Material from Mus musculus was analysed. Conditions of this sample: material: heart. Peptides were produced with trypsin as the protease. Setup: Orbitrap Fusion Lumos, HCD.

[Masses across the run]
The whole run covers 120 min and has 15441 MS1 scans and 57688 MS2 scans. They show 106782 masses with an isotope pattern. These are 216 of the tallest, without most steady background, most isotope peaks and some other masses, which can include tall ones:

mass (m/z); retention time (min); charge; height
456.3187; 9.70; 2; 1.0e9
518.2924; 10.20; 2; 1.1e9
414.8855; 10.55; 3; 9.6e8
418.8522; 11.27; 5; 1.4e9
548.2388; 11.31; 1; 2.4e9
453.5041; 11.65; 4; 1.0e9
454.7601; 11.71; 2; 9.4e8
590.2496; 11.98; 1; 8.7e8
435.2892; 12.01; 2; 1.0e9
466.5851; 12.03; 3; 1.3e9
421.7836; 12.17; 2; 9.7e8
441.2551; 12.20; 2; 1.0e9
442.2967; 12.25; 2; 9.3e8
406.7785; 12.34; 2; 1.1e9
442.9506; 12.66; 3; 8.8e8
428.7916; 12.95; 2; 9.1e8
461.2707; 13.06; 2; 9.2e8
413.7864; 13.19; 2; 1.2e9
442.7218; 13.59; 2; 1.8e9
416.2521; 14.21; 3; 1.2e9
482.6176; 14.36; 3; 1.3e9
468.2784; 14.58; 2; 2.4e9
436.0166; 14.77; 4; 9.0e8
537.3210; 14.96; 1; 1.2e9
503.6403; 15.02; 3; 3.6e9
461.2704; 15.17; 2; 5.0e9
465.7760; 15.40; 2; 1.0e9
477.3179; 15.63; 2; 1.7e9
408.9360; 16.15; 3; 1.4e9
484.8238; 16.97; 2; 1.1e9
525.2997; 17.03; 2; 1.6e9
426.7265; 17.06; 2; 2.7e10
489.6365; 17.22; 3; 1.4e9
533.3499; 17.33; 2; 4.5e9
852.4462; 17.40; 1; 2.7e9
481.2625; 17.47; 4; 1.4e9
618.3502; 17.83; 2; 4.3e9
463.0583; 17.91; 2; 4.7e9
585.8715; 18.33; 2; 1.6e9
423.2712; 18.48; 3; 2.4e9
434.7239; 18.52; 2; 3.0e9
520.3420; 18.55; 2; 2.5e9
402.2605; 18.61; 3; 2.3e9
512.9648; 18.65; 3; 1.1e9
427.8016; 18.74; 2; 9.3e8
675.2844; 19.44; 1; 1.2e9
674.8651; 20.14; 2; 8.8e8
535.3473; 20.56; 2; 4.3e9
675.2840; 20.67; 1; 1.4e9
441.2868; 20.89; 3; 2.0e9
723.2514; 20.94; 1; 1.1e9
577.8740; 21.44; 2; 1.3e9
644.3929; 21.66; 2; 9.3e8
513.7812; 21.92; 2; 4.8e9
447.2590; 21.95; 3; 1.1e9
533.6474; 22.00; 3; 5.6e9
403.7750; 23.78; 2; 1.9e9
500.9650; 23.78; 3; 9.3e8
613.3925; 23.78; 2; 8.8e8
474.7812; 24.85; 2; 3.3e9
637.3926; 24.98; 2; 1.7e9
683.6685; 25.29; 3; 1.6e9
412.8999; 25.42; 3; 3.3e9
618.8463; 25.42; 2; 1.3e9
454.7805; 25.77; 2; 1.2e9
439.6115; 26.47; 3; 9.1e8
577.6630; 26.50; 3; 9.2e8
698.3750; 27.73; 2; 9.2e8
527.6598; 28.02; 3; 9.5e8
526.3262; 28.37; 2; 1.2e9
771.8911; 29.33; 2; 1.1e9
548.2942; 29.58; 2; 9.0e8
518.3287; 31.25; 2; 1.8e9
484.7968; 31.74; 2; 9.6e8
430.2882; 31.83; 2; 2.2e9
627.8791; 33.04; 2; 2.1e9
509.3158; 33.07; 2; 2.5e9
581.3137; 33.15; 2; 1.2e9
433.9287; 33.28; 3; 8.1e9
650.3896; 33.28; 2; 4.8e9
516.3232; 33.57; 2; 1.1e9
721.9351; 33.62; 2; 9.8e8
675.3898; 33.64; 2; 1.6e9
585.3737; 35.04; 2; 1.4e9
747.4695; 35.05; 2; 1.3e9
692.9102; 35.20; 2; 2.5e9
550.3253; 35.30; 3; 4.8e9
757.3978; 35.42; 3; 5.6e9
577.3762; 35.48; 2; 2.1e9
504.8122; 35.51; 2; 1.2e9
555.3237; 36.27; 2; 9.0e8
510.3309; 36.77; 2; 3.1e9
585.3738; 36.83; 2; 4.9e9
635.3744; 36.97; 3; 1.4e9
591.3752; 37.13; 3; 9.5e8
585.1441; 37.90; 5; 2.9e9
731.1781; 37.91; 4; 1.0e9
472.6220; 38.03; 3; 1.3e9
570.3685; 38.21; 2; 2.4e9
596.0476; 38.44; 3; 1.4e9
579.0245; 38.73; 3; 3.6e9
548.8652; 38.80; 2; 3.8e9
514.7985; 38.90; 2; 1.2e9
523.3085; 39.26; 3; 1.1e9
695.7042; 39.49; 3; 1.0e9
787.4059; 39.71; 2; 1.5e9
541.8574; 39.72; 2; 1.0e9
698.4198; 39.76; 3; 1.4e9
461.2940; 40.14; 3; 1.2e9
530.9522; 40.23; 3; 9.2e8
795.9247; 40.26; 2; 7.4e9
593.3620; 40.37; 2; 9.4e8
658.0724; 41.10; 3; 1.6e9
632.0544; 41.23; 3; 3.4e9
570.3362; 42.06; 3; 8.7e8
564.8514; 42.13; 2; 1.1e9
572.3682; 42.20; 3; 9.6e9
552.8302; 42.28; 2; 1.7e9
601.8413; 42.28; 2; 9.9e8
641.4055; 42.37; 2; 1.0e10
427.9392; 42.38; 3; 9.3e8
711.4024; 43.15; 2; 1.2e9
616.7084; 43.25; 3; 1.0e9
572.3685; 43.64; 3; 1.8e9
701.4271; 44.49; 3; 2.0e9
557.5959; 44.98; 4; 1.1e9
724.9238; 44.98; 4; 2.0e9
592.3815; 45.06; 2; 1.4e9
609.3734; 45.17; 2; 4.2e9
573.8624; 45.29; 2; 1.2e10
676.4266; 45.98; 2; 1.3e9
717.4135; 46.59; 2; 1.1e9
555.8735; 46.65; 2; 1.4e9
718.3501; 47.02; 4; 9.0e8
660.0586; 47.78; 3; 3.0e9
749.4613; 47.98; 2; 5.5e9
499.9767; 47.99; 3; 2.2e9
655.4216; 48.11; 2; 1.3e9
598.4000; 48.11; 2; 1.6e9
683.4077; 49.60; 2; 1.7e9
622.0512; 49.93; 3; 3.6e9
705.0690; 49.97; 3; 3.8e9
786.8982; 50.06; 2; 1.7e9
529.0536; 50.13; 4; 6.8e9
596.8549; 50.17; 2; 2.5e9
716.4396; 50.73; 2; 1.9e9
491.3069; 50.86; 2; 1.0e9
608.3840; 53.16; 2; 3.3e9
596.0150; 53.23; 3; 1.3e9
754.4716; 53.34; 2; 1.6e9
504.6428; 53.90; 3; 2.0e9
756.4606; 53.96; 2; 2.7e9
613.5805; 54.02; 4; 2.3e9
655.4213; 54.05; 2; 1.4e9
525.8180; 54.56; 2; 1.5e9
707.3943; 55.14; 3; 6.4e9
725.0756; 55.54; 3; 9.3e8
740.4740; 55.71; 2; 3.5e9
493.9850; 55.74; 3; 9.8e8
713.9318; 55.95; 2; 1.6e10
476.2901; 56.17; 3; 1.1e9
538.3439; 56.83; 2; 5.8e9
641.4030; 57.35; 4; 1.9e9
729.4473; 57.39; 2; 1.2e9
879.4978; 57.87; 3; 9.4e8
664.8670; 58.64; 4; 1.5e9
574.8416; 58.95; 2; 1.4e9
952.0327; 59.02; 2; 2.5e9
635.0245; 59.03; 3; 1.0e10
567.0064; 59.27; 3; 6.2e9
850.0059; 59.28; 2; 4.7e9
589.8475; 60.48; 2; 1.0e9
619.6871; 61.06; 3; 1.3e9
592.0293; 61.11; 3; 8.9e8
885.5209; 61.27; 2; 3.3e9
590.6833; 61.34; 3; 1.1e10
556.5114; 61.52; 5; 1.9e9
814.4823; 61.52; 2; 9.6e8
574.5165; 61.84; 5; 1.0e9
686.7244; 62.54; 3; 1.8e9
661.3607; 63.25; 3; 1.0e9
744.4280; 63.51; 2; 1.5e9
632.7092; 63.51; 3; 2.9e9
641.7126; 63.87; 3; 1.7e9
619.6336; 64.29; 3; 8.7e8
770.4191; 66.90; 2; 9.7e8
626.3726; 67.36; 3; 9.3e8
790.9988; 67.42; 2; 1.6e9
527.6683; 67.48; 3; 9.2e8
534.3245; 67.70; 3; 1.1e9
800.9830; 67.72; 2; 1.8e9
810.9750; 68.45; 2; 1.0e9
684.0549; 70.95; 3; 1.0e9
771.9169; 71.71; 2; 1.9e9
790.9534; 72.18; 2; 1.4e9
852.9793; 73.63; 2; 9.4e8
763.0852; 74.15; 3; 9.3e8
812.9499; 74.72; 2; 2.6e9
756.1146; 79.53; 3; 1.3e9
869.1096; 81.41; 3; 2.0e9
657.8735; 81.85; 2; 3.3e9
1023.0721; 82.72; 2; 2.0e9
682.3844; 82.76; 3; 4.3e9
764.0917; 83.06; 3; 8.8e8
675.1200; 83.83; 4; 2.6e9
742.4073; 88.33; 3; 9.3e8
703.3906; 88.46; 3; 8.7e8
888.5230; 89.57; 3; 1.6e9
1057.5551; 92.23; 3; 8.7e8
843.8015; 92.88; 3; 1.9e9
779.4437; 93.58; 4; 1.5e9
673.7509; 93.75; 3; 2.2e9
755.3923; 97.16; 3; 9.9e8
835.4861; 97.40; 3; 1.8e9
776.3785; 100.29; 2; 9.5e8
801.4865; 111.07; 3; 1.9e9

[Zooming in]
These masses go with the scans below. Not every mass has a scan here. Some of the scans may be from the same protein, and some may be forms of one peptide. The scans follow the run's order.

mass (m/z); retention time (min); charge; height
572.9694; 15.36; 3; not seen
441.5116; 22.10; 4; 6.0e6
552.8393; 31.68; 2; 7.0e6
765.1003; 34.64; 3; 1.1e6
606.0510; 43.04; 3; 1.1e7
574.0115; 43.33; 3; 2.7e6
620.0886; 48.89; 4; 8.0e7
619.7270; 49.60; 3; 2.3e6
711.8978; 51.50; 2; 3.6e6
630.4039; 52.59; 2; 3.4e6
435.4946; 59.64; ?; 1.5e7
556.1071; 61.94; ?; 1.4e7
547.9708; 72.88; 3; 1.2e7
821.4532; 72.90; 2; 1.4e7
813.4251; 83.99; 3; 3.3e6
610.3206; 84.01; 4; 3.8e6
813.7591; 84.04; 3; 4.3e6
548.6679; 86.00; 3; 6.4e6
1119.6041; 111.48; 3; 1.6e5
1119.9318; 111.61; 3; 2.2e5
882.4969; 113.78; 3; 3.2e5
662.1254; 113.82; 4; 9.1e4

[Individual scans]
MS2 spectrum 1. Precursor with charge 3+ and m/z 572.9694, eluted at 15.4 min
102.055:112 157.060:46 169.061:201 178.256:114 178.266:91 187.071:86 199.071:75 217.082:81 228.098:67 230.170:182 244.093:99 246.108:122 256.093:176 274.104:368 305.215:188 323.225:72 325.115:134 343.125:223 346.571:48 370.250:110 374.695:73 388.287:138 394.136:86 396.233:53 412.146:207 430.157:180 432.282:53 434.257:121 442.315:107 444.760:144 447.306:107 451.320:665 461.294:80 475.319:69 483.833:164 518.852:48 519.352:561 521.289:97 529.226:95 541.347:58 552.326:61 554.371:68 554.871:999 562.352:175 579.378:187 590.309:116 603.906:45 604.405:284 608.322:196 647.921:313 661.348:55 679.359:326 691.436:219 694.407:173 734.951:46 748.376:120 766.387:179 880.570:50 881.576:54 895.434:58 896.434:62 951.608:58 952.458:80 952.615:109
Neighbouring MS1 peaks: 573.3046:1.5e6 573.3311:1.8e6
Peak labels:
- 451.32: y1 +K(tmtpro)
- 579.38: y2 +Q
- 694.41: y3 +D
- 434.26: b1 +(tmtpro)-E
- 521.29: b2 +S
- 608.32: b3 +S
- 679.36: b4 +A
- 766.39: b5 +S
- 895.43: b6 +E
- 952.46: b7 +G
- 562.35: y2-NH3
- 590.31: b3-H2O
- 661.35: b4-H2O
- 748.38: b5-H2O
- 228.10: internal SSA-H2O
- 244.09: internal GAD
- 246.11: internal SSA
- 256.09: internal SEG-H2O
- 274.10: internal SEG
- 102.06: E immonium
- 305.22: intact tag
- 896.43: b6 13C
Plausible peptides: {"(tmtpro)-ESSASEGADQK(tmtpro)": "99%"}
From: Scaffold attachment factor B1 (Safb, D3YXK2) (or a close relative)

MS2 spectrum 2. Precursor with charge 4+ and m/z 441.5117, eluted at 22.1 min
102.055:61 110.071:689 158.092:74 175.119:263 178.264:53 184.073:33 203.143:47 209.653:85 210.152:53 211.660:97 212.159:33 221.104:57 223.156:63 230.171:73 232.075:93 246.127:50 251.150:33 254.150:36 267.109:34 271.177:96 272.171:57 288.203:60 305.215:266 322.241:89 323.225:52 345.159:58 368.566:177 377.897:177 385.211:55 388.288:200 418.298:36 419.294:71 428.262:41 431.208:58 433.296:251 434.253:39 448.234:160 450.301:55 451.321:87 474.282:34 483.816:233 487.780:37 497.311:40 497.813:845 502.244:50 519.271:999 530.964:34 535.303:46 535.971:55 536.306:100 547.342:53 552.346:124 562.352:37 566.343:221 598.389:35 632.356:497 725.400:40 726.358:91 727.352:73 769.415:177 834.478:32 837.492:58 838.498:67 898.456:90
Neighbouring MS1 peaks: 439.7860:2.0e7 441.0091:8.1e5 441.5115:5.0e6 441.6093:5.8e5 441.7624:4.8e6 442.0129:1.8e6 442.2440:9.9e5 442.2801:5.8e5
Peak labels:
- 175.12: y1 +R
- 288.20: y2 +L
- 448.23: y3 +C(cam)
- 519.27: y4 +A
- 632.36: y5 +I
- 769.42: y6 +H
- 385.21: y6^2+
- 898.46: y7 +E
- 433.30: b2^2+ +(tmtpro)-QK(tmtpro)
- 497.81: b3^2+ +E
- 566.34: b4^2+ +H
- 377.90: b4^3+
- 158.09: y1-NH3
- 271.18: y2-NH3
- 431.21: y3-NH3
- 502.24: y4-NH3
- 223.16: internal HI-CO
- 232.08: internal AC(cam)
- 251.15: internal HI
- 267.11: internal EH
- 345.16: internal IAC(cam)
- 562.35: internal K(tmtpro)E
- 102.06: E immonium
- 110.07: H immonium
- 305.22: intact tag
Plausible peptides: {"(tmtpro)-QK(tmtpro)EHIAC(cam)LR": "99%"}
From: Leucine-rich repeat flightless-interacting protein 2 (Lrrfip2, A0A668KLE1)

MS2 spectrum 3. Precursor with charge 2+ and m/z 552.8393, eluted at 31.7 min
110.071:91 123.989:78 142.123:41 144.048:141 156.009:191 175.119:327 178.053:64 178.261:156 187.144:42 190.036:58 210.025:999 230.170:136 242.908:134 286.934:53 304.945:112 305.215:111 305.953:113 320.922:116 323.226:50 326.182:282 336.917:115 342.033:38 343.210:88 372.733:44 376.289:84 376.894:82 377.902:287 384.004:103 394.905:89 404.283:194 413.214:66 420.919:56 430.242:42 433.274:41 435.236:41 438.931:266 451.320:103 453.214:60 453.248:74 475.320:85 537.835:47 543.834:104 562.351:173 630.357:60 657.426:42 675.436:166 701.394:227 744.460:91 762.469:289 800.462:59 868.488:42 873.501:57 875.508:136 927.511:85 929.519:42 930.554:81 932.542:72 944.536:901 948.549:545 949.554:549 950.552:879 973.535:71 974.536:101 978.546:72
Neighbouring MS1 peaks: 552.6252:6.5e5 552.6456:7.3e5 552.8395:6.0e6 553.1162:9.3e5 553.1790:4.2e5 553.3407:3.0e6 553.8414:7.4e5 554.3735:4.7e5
Peak labels:
- 175.12: y1 +R
- 343.21: y3 +PA
- 430.24: y4 +S
- 630.36: y6 +SL
- 701.39: y7 +A
- 404.28: b1 +(tmtpro)-V
- 475.32: b2 +A
- 562.35: b3 +S
- 675.44: b4 +L
- 762.47: b5 +S
- 930.55: b7 +PA
- 326.18: y3-NH3
- 413.21: y4-NH3
- 657.43: b4-H2O
- 744.46: b5-H2O
- 376.29: a1
- 543.83: p-H2O^2+
- 305.22: intact tag
Plausible peptides: {"(tmtpro)-VASLSPAR": "99%"}
From: Synaptopodin (Synpo, Q8CC35)

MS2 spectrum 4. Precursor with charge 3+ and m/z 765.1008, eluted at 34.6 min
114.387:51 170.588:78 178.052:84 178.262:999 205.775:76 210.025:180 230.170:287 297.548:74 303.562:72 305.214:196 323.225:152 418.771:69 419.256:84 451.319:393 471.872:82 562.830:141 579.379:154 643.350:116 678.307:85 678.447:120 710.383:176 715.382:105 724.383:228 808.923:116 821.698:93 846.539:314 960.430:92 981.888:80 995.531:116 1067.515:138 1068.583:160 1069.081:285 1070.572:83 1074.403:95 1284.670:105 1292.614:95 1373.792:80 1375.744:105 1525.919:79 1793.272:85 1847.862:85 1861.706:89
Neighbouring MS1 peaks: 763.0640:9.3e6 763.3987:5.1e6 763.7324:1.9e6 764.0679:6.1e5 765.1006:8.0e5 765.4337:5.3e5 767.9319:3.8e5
Peak labels:
- 451.32: y1 +K(tmtpro)
- 579.38: y2 +Q
- 678.45: y3 +V
- 846.54: y5 +PA
- 419.26: b1 +(tmtpro)-N
- 562.83: b5^2+
- 1284.67: b6 +C(cam)
- 724.38: b7^2+ +Y
- 305.21: intact tag
Plausible peptides: {"(tmtpro)-NSAK(tmtpro)DC(cam)YPAVQK(tmtpro)": "99%"}
From: Importin subunit beta-1 (Kpnb1, P70168)

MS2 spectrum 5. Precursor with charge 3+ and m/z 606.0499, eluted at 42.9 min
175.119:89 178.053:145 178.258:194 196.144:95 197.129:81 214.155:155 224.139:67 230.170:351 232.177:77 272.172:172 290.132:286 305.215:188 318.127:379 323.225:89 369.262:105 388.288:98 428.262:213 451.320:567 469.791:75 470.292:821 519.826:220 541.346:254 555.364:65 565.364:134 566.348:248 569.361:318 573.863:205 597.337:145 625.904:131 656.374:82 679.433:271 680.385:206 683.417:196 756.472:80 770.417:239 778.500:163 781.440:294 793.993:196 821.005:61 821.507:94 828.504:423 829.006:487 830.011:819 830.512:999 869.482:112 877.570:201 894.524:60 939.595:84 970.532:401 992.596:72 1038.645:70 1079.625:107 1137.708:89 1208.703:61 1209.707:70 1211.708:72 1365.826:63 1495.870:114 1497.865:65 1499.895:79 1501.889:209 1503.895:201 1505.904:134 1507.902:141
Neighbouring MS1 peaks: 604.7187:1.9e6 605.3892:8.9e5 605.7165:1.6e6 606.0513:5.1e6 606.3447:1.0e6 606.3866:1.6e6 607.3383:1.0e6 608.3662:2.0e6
Peak labels:
- 451.32: y1 +K(tmtpro)
- 566.35: y2 +D
- 679.43: y3 +L
- 778.50: y4 +V
- 877.57: y5 +V
- 992.60: y6 +D
- 1079.63: y7 +S
- 369.26: b1^2+ +(tmtpro)-K(tmtpro)
- 470.29: b3^2+ +SD
- 1038.65: b4 +V
- 519.83: b4^2+
- 1137.71: b5 +V
- 569.36: b5^2+
- 625.90: b6^2+ +L
- 1365.83: b7 +D
- 683.42: b7^2+
- 305.22: intact tag
Plausible peptides: {"(tmtpro)-K(tmtpro)SDVVLDK(tmtpro)": "99%"}
From: UPF0235 protein C15orf40 homolog (Q9CRC3)

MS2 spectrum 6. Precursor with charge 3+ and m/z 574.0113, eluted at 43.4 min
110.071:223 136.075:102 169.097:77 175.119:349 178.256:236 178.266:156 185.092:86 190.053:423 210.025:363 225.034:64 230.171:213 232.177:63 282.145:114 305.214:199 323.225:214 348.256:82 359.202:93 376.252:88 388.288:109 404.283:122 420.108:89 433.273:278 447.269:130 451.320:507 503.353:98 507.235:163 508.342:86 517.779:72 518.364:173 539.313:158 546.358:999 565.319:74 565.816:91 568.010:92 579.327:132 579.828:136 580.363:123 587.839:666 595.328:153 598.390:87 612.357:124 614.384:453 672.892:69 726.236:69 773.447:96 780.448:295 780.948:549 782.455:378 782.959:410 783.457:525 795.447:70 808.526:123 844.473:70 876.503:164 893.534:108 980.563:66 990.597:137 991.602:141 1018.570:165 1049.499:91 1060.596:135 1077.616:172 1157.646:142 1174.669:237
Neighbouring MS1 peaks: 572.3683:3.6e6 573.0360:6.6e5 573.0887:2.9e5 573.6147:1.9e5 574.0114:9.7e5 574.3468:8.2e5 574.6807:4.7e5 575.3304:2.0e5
Peak labels:
- 175.12: y1 +R
- 359.20: y3 +PS
- 612.36: y5 +PR
- 893.53: y8 +PAL
- 447.27: y8^2+
- 980.56: y9 +S
- 1077.62: y10 +P
- 539.31: y10^2+
- 1174.67: y11 +P
- 587.84: y11^2+
- 672.89: y13^2+ +GL
- 376.25: b1 +(tmtpro)-A
- 433.27: b2 +G
- 546.36: b3 +L
- 595.33: y5-NH3
- 876.50: y8-NH3
- 1060.60: y10-NH3
- 1157.65: y11-NH3
- 579.33: y11-NH3^2+
- 348.26: a1
- 518.36: a3
- 568.01: p-H2O^3+
- 282.15: internal PPS
- 305.21: intact tag
- 579.83: y11-NH3^2+ 13C
Plausible peptides: {"(tmtpro)-AGLPPSPALPRPSR": "99%"}
From: Synaptopodin (Synpo, Q8CC35)

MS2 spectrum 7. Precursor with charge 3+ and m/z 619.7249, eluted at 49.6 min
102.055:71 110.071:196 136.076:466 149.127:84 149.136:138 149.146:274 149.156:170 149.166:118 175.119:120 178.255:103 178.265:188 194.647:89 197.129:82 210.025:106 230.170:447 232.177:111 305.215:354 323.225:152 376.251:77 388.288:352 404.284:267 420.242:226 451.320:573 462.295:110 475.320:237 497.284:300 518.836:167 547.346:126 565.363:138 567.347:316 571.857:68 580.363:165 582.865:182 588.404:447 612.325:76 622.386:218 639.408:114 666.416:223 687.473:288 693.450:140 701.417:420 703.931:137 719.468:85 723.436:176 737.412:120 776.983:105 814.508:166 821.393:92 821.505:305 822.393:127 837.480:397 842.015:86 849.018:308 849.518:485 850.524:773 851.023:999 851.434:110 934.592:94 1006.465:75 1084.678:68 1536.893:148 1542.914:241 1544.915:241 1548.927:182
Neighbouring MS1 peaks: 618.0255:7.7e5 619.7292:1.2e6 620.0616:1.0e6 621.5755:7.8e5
Peak labels:
- 451.32: y1 +K(tmtpro)
- 580.36: y2 +E
- 693.45: y3 +L
- 821.51: y5 +GA
- 934.59: y6 +L
- 719.47: y8^2+ +K(tmtpro)A
- 420.24: b1 +(tmtpro)-D
- 462.30: b3^2+ +K(tmtpro)A
- 518.84: b4^2+ +L
- 547.35: b5^2+ +G
- 582.87: b6^2+ +A
- 639.41: b7^2+ +L
- 703.93: b8^2+ +E
- 102.06: E immonium
- 305.22: intact tag
Plausible peptides: {"(tmtpro)-DK(tmtpro)ALGALEK(tmtpro)": "99%"}
From: Leucine-rich repeat flightless-interacting protein 2 (Lrrfip2, A0A668KLE1)

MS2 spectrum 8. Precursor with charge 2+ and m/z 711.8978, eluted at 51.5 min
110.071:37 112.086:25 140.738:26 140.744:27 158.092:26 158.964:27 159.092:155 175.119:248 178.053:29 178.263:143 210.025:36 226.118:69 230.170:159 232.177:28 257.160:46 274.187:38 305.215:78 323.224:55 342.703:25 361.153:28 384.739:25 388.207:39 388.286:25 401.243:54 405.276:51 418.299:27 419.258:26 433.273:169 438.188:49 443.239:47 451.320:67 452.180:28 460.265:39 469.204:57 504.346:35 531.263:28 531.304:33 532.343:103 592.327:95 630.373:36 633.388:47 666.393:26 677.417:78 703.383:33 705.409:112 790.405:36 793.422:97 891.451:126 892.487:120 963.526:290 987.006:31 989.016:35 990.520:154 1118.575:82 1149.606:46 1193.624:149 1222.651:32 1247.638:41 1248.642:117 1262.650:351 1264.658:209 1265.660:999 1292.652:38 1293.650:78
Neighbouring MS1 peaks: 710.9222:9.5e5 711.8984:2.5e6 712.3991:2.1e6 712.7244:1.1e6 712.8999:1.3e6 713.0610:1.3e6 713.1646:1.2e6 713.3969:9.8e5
Peak labels:
- 175.12: y1 +R
- 274.19: y2 +V
- 460.27: y3 +W
- 531.30: y4 +A
- 630.37: y5 +V
- 790.41: y6 +C(cam)
- 891.45: y7 +T
- 990.52: y8 +V
- 433.27: b1 +(tmtpro)-Q
- 532.34: b2 +V
- 633.39: b3 +T
- 793.42: b4 +C(cam)
- 892.49: b5 +V
- 963.53: b6 +A
- 1149.61: b7 +W
- 158.09: y1-NH3
- 257.16: y2-NH3
- 443.24: y3-NH3
- 405.28: a1
- 504.35: a2
- 703.38: p-NH3^2+
- 361.15: internal VTC(cam)
- 112.09: R-NH3 immonium
- 159.09: W immonium
- 305.22: intact tag
Plausible peptides: {"(tmtpro)-QVTC(cam)VAWVR": "99%"}
From: Periodic tryptophan protein 1 homolog (Pwp1, Q99LL5)

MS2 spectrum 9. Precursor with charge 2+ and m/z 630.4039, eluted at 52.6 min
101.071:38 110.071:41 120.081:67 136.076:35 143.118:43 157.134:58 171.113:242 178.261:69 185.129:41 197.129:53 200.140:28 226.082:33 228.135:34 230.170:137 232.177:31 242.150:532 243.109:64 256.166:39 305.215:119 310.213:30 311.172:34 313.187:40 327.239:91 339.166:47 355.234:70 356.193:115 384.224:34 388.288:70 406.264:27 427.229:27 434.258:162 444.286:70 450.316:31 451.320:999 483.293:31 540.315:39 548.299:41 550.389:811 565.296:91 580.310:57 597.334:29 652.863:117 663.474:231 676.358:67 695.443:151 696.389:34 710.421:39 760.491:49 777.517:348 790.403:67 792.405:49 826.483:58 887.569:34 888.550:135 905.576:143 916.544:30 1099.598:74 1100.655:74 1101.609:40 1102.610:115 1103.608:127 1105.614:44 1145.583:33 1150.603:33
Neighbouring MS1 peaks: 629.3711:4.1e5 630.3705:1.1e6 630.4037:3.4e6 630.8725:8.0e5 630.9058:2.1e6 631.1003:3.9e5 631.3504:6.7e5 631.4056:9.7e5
Peak labels:
- 451.32: y1 +K(tmtpro)
- 550.39: y2 +V
- 663.47: y3 +L
- 777.52: y4 +N
- 905.58: y5 +Q
- 171.11: b2 +VA
- 242.15: b3 +A
- 355.23: b4 +L
- 483.29: b5 +Q
- 597.33: b6 +N
- 710.42: b7 +L
- 760.49: y4-NH3
- 888.55: y5-NH3
- 580.31: b6-NH3
- 143.12: a2
- 327.24: a4
- 157.13: internal AL-CO
- 185.13: internal AL
- 200.14: internal NL-CO
- 228.14: internal NL
- 243.11: internal QN
- 256.17: internal AAL
- 313.19: internal ALQ
- 356.19: internal LQN
- 384.22: internal AALQ
- 427.23: internal ALQN
- 101.07: Q immonium
- 305.22: intact tag
Plausible peptides: {"VAALQNLVK(tmtpro)": "99%"}
From: Importin subunit beta-1 (Kpnb1, P70168)

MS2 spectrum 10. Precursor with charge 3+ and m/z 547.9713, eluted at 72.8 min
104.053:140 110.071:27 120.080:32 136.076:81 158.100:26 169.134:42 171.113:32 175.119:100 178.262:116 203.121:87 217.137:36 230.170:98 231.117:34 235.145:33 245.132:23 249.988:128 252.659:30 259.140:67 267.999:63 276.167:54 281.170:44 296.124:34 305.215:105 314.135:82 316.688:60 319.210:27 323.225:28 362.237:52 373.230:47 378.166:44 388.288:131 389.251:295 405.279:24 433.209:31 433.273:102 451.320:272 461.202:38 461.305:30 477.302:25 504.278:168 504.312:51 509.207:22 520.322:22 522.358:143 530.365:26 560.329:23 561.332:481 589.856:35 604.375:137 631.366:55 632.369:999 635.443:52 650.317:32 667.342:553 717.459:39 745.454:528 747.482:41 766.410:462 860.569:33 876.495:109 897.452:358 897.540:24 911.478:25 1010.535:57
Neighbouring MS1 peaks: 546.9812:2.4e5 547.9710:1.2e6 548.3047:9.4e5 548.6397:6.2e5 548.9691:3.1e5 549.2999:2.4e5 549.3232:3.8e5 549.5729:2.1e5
Peak labels:
- 175.12: y1 +R
- 276.17: y2 +T
- 389.25: y3 +I
- 504.28: y4 +D
- 667.34: y5 +Y
- 766.41: y6 +V
- 897.45: y7 +M
- 1010.54: y8 +L
- 362.24: b1 +(tmtpro)-G
- 433.27: b2 +A
- 504.31: b3 +A
- 561.33: b4 +G
- 632.37: b5 +A
- 745.45: b6 +L
- 876.50: b7 +M
- 259.14: y2-NH3
- 650.32: y5-NH3
- 405.28: a2
- 604.38: a5
- 717.46: a6
- 203.12: internal MV-CO
- 217.14: internal LM-CO
- 231.12: internal MV
- 245.13: internal LM
- 378.17: internal VYD
- 509.21: internal MVYD
- 104.05: M immonium
- 136.08: Y immonium
- 305.22: intact tag
Plausible peptides: {"(tmtpro)-GAAGALMVYDITR": "99%"}
From: Ras-related protein Rab-14 (Rab14, Q91V41)

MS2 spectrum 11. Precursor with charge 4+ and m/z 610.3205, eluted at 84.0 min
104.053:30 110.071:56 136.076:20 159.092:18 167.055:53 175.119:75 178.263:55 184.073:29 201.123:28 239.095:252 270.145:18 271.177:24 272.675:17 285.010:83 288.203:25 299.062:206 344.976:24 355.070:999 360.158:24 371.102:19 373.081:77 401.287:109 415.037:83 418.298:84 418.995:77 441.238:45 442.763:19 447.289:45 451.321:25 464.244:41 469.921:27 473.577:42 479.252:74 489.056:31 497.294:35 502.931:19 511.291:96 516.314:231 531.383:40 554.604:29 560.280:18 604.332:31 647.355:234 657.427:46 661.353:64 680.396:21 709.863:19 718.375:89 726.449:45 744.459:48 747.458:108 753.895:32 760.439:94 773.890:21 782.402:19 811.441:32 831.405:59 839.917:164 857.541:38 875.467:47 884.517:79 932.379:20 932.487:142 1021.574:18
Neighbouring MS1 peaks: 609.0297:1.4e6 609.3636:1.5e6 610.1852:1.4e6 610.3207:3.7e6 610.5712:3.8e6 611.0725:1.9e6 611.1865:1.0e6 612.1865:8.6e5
Peak labels:
- 175.12: y1 +R
- 288.20: y2 +I
- 401.29: y3 +L
- 516.31: y4 +D
- 647.36: y5 +M
- 760.44: y6 +L
- 875.47: y7 +D
- 932.49: y8 +G
- 418.30: b1 +(tmtpro)-L
- 531.38: b2 +I
- 747.46: b4 +TD
- 884.52: b5 +H
- 442.76: b5^2+
- 1021.57: b6 +H
- 511.29: b6^2+
- 604.33: b7^2+ +W
- 661.35: b8^2+ +N
- 441.24: b8^3+
- 718.38: b9^2+ +N
- 479.25: b9^3+
- 753.90: b10^2+ +A
- 502.93: b10^3+
- 782.40: b11^2+ +G
- 839.92: b12^2+ +D
- 560.28: b12^3+
- 271.18: y2-NH3
- 709.86: b9-NH3^2+
- 773.89: b11-NH3^2+
- 831.41: b12-NH3^2+
- 360.16: internal DLM
- 104.05: M immonium
- 110.07: H immonium
- 159.09: W immonium
Plausible peptides: {"(tmtpro)-LITDHHWNNAGDLMDLIR": "99%"}
From: Translation initiation factor eIF2B subunit beta (Eif2b2, Q99LD9)

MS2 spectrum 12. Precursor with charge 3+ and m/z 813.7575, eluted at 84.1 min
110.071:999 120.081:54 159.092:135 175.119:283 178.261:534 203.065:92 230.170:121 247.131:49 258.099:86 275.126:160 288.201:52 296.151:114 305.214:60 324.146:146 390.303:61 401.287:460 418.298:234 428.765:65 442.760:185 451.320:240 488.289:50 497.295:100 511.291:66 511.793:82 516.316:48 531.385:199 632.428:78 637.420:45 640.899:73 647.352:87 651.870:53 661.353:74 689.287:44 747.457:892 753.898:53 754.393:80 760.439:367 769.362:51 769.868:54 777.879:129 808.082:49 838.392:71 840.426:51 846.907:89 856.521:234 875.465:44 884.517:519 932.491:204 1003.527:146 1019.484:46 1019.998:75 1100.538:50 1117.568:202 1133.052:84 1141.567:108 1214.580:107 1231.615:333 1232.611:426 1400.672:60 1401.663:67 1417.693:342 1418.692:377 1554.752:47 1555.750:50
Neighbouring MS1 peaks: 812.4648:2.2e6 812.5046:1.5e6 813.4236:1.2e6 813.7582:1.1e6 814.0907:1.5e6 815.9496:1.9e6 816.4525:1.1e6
Peak labels:
- 175.12: y1 +R
- 288.20: y2 +I
- 401.29: y3 +L
- 516.32: y4 +D
- 647.35: y5 +M
- 760.44: y6 +L
- 875.47: y7 +D
- 932.49: y8 +G
- 1003.53: y9 +A
- 1117.57: y10 +N
- 1231.62: y11 +N
- 1417.69: y12 +W
- 1554.75: y13 +H
- 777.88: y13^2+
- 418.30: b1 +(tmtpro)-L
- 531.39: b2 +I
- 632.43: b3 +T
- 747.46: b4 +D
- 884.52: b5 +H
- 442.76: b5^2+
- 511.29: b6^2+ +H
- 661.35: b8^2+ +WN
- 753.90: b10^2+ +NA
- 1019.48: b15^2+
- 1100.54: y10-NH3
- 1214.58: y11-NH3
- 1400.67: y12-NH3
- 769.36: y13-NH3^2+
- 390.30: a1
- 856.52: a5
- 247.13: internal HH-CO
- 275.13: internal HH
- 296.15: internal HW-CO
- 324.15: internal HW
- 110.07: H immonium
- 159.09: W immonium
- 305.21: intact tag
- 511.79: b6^2+ 13C
- 769.87: y13-NH3^2+ 13C
- 1232.61: y11 13C
- 1418.69: y12 13C
- 1555.75: y13 13C
Plausible peptides: {"(tmtpro)-LITDHHWNNAGDLMDLIR via the M+1 peak": "99%"}
From: Translation initiation factor eIF2B subunit beta (Eif2b2, Q99LD9)

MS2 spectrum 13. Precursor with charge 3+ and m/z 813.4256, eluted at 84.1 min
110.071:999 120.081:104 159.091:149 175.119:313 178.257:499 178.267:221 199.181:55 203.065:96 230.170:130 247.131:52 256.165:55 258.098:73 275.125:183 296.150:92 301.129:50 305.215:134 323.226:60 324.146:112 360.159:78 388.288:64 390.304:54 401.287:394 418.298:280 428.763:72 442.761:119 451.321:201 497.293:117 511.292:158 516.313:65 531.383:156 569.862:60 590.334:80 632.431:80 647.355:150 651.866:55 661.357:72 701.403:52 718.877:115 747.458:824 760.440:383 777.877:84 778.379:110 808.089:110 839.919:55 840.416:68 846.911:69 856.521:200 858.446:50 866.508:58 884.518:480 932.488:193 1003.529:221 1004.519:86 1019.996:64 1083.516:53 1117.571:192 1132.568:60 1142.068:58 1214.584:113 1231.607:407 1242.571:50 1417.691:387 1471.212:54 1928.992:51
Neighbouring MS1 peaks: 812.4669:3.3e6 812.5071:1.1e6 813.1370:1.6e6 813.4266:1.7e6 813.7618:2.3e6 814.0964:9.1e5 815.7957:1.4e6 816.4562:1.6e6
Same neutral mass as scan 11, in a different charge state and at about the same time. Recurring here: scan 11's b8^2+, b12^2+, y1, y3, y4, y5, y6 and y8.
Peak labels:
- 175.12: y1 +R
- 401.29: y3 +LI
- 516.31: y4 +D
- 647.36: y5 +M
- 760.44: y6 +L
- 932.49: y8 +GD
- 1003.53: y9 +A
- 1117.57: y10 +N
- 1231.61: y11 +N
- 1417.69: y12 +W
- 777.88: y13^2+ +H
- 418.30: b1 +(tmtpro)-L
- 531.38: b2 +I
- 632.43: b3 +T
- 747.46: b4 +D
- 884.52: b5 +H
- 442.76: b5^2+
- 511.29: b6^2+ +H
- 661.36: b8^2+ +WN
- 839.92: b12^2+
- 1132.57: b17^2+
- 858.45: y7-NH3
- 1214.58: y11-NH3
- 866.51: b5-H2O
- 390.30: a1
- 856.52: a5
- 247.13: internal HH-CO
- 275.13: internal HH
- 296.15: internal HW-CO
- 301.13: internal WN
- 324.15: internal HW
- 360.16: internal DLM
- 110.07: H immonium
- 159.09: W immonium
- 305.22: intact tag
- 778.38: y13^2+ 13C
- 840.42: b12^2+ 13C
Plausible peptides: {"(tmtpro)-LITDHHWNNAGDLMDLIR": "99%"}
From: Translation initiation factor eIF2B subunit beta (Eif2b2, Q99LD9)

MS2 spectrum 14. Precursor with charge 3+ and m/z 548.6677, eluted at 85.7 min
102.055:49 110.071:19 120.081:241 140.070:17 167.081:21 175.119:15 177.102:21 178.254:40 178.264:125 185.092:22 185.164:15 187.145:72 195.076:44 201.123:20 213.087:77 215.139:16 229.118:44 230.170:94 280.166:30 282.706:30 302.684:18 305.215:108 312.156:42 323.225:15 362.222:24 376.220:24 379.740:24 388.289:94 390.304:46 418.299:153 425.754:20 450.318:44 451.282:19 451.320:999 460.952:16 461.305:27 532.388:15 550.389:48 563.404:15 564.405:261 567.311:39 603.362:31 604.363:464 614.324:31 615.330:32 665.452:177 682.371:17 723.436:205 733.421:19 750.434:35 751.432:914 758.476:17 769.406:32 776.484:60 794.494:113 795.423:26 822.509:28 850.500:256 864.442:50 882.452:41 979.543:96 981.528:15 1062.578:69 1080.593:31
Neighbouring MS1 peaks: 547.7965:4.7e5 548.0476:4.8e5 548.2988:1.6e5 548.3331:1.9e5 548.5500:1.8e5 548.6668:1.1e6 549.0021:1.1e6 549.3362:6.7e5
Peak labels:
- 451.32: y1 +K(tmtpro)
- 564.41: y2 +L
- 282.71: y2^2+
- 665.45: y3 +T
- 794.49: y4 +E
- 418.30: b1 +(tmtpro)-I
- 604.36: b3 +EG
- 751.43: b4 +F
- 850.50: b5 +V
- 979.54: b6 +E
- 1080.59: b7 +T
- 776.48: y4-H2O
- 733.42: b4-H2O
- 1062.58: b7-H2O
- 390.30: a1
- 723.44: a4
- 822.51: a5
- 187.15: internal TL-CO
- 201.12: internal VE-CO
- 215.14: internal TL
- 229.12: internal VE
- 102.06: E immonium
- 120.08: F immonium
- 305.22: intact tag
Plausible peptides: {"(tmtpro)-IEGFVETLK(tmtpro)": "99%"}
From: Translation initiation factor eIF2B subunit beta (Eif2b2, Q99LD9)

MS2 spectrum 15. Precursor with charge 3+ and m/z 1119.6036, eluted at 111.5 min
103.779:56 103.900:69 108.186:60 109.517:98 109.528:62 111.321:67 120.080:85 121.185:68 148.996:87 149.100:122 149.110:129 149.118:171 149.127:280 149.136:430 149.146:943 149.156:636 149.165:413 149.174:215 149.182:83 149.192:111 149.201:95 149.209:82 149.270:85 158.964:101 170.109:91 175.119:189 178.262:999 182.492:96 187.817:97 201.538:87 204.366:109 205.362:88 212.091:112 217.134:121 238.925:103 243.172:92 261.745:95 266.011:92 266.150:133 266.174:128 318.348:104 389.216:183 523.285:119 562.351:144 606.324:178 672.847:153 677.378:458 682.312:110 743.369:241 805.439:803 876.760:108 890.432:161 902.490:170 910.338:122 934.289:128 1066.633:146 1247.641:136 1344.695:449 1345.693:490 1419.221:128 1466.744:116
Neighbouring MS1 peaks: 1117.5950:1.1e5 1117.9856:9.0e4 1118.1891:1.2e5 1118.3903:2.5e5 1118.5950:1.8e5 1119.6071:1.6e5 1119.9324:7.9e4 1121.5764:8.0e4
Peak labels:
- 175.12: y1 +R
- 389.22: y3 +VD
- 743.37: y7
- 890.43: y8 +F
- 1247.64: y11 +PFI
- 1344.70: y12 +P
- 672.85: y12^2+
- 562.35: b3 +(tmtpro)-SGL
- 677.38: b4 +D
- 805.44: b5 +Q
- 902.49: b6 +P
- 120.08: F immonium
- 1345.69: y12 13C
Plausible peptides: {"(tmtpro)-SGLDQPPTQSLSTPSVLPPFIFPAADVDR": "90%"}
From: DNA-damage inducible protein 2 (Ddi2, A0ABA7IXF2)

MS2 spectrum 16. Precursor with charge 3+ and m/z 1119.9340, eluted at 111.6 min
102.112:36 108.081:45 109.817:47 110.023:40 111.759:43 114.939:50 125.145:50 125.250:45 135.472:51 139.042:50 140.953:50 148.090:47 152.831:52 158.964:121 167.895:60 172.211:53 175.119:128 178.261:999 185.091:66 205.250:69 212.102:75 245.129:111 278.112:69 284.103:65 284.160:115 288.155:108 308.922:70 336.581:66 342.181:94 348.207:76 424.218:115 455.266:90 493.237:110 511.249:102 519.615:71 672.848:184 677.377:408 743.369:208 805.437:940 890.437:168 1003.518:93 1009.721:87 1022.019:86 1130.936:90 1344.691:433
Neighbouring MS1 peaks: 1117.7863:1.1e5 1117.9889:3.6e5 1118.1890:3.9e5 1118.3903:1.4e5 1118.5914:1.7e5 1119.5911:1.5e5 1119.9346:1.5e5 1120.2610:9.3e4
Peak labels:
- 175.12: y1 +R
- 743.37: y7
- 890.44: y8 +F
- 1003.52: y9 +I
- 1344.69: y12 +PPF
- 672.85: y12^2+
- 677.38: b4
- 805.44: b5 +Q
- 185.09: internal PS
- 245.13: internal PF
- 284.16: internal PSV
- 288.16: internal SLS
- 342.18: internal PPF
- 424.22: internal QPPT
- 455.27: internal LPPF
- 511.25: internal PPTQS
Plausible peptides: {"(tmtpro)-SGLDQPPTQSLSTPSVLPPFIFPAADVDR via the M+1 peak": "90%"}
From: DNA-damage inducible protein 2 (Ddi2, A0ABA7IXF2)

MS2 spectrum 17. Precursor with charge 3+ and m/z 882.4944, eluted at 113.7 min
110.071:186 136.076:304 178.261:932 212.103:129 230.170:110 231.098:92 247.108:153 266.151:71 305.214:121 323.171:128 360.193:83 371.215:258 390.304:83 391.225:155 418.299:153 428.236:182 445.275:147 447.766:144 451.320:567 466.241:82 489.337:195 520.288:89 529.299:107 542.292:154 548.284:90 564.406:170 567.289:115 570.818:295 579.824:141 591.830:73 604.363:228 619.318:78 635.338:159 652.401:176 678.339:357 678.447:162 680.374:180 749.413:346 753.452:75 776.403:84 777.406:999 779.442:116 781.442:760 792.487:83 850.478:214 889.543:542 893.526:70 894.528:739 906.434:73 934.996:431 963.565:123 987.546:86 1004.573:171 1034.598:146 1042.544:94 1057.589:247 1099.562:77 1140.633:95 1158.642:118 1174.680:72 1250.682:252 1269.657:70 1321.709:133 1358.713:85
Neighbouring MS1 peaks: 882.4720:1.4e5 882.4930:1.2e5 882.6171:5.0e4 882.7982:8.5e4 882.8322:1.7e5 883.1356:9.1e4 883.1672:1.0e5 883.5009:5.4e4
Peak labels:
- 451.32: y1 +K(tmtpro)
- 564.41: y2 +I
- 678.45: y3 +N
- 792.49: y4 +N
- 889.54: y5 +P
- 445.28: y5^2+
- 1004.57: y6 +D
- 1174.68: y8 +GI
- 418.30: b1 +(tmtpro)-L
- 489.34: b2 +A
- 652.40: b3 +Y
- 781.44: b4 +E
- 894.53: b5 +L
- 1057.59: b6 +Y
- 1158.64: b7 +T
- 1358.71: b9 +EA
- 987.55: y6-NH3
- 1140.63: b7-H2O
- 390.30: a1
- 753.45: a4
- 136.08: Y immonium
- 305.21: intact tag
Plausible peptides: {"(tmtpro)-LAYELYTEALGIDPNNIK(tmtpro)": "99%"}
From: DnaJ homolog subfamily C member 7 (Dnajc7, Q9QYI3)
Probable co-eluting peptide: (tmtpro)-DGGSGVPPAGPGAASEALAVLTSFGR/3 at m/z 882.46, with y4 466.24, y5 567.29, b5 678.34, y6 680.37, b6 777.41, y7 779.44, y8 850.48, y9 963.57, y10 1034.60, b9 1042.54, y12 1250.68, y13 1321.71

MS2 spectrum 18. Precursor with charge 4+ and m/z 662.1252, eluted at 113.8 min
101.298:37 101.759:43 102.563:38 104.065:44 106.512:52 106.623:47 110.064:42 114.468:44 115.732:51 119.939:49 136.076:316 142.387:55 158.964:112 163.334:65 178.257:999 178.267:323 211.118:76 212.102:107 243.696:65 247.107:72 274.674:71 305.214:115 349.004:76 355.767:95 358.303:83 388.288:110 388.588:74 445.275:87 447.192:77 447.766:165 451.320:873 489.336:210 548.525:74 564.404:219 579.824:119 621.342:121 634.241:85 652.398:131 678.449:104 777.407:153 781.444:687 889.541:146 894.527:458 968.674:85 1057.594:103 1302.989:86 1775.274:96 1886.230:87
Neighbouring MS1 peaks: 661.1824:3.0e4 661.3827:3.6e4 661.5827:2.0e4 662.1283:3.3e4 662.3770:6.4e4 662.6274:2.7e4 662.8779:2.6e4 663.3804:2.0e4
Same neutral mass as scan 17, in a different charge state and at about the same time. The peaks in common include scan 17's b4, b5, b6, y1, y2, y3, y5 and y5^2+.
Peak labels:
- 451.32: y1 +K(tmtpro)
- 564.40: y2 +I
- 678.45: y3 +N
- 889.54: y5 +PN
- 445.28: y5^2+
- 489.34: b2 +(tmtpro)-LA
- 652.40: b3 +Y
- 781.44: b4 +E
- 894.53: b5 +L
- 1057.59: b6 +Y
- 212.10: internal PN
- 136.08: Y immonium
- 305.21: intact tag
Plausible peptides: {"(tmtpro)-LAYELYTEALGIDPNNIK(tmtpro)": "99%"}
From: DnaJ homolog subfamily C member 7 (Dnajc7, Q9QYI3)

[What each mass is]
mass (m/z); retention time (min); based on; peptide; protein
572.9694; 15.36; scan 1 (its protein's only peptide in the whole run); (tmtpro)-ESSASEGADQK(tmtpro); Safb (or a close relative) (rests on one peptide)
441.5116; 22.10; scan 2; (tmtpro)-QK(tmtpro)EHIAC(cam)LR; Lrrfip2
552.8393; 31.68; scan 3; (tmtpro)-VASLSPAR; Synpo
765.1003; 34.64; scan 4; (tmtpro)-NSAK(tmtpro)DC(cam)YPAVQK(tmtpro); Kpnb1
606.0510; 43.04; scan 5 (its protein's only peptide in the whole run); (tmtpro)-K(tmtpro)SDVVLDK(tmtpro); UPF0235 protein C15orf40 homolog (Q9CRC3) (rests on one peptide)
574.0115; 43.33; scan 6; (tmtpro)-AGLPPSPALPRPSR; Synpo
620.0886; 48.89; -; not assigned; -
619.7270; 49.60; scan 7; (tmtpro)-DK(tmtpro)ALGALEK(tmtpro); Lrrfip2
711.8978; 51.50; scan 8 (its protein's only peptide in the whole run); (tmtpro)-QVTC(cam)VAWVR; Pwp1 (rests on one peptide)
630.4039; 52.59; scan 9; VAALQNLVK(tmtpro); Kpnb1
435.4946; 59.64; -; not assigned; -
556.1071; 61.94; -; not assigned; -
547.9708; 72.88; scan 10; (tmtpro)-GAAGALMVYDITR; Rab14
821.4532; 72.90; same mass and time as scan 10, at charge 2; (tmtpro)-GAAGALMVYDITR; Rab14
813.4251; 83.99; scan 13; (tmtpro)-LITDHHWNNAGDLMDLIR; Eif2b2
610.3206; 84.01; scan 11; (tmtpro)-LITDHHWNNAGDLMDLIR; Eif2b2
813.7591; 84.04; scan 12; (tmtpro)-LITDHHWNNAGDLMDLIR via the M+1 peak; Eif2b2
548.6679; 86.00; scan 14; (tmtpro)-IEGFVETLK(tmtpro); Eif2b2
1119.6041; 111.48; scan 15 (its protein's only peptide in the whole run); (tmtpro)-SGLDQPPTQSLSTPSVLPPFIFPAADVDR; Ddi2 (rests on one peptide)
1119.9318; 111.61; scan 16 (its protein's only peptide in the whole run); (tmtpro)-SGLDQPPTQSLSTPSVLPPFIFPAADVDR via the M+1 peak; Ddi2 (rests on one peptide)
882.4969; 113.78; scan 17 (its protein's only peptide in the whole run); (tmtpro)-LAYELYTEALGIDPNNIK(tmtpro); Dnajc7 (rests on one peptide)
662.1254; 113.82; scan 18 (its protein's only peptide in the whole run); (tmtpro)-LAYELYTEALGIDPNNIK(tmtpro); Dnajc7 (rests on one peptide)

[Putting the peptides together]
- Scans 2 and 7: 2 peptides of Leucine-rich repeat flightless-interacting protein 2 (Lrrfip2, A0A668KLE1). These scans cover residues 485-502 of its 722 residues.
- Scans 3 and 6: 2 peptides of Synaptopodin (Synpo, Q8CC35). These scans cover residues 761-768 and 849-862 of its 929 residues.
- Scans 4 and 9: 2 peptides of Importin subunit beta-1 (Kpnb1, P70168). These scans cover residues 235-243 and 538-549 of its 876 residues.
- Scans 11, 12, 13 and 14: 2 peptides of Translation initiation factor eIF2B subunit beta (Eif2b2, Q99LD9). These scans cover residues 15-23 and 45-62 of its 351 residues.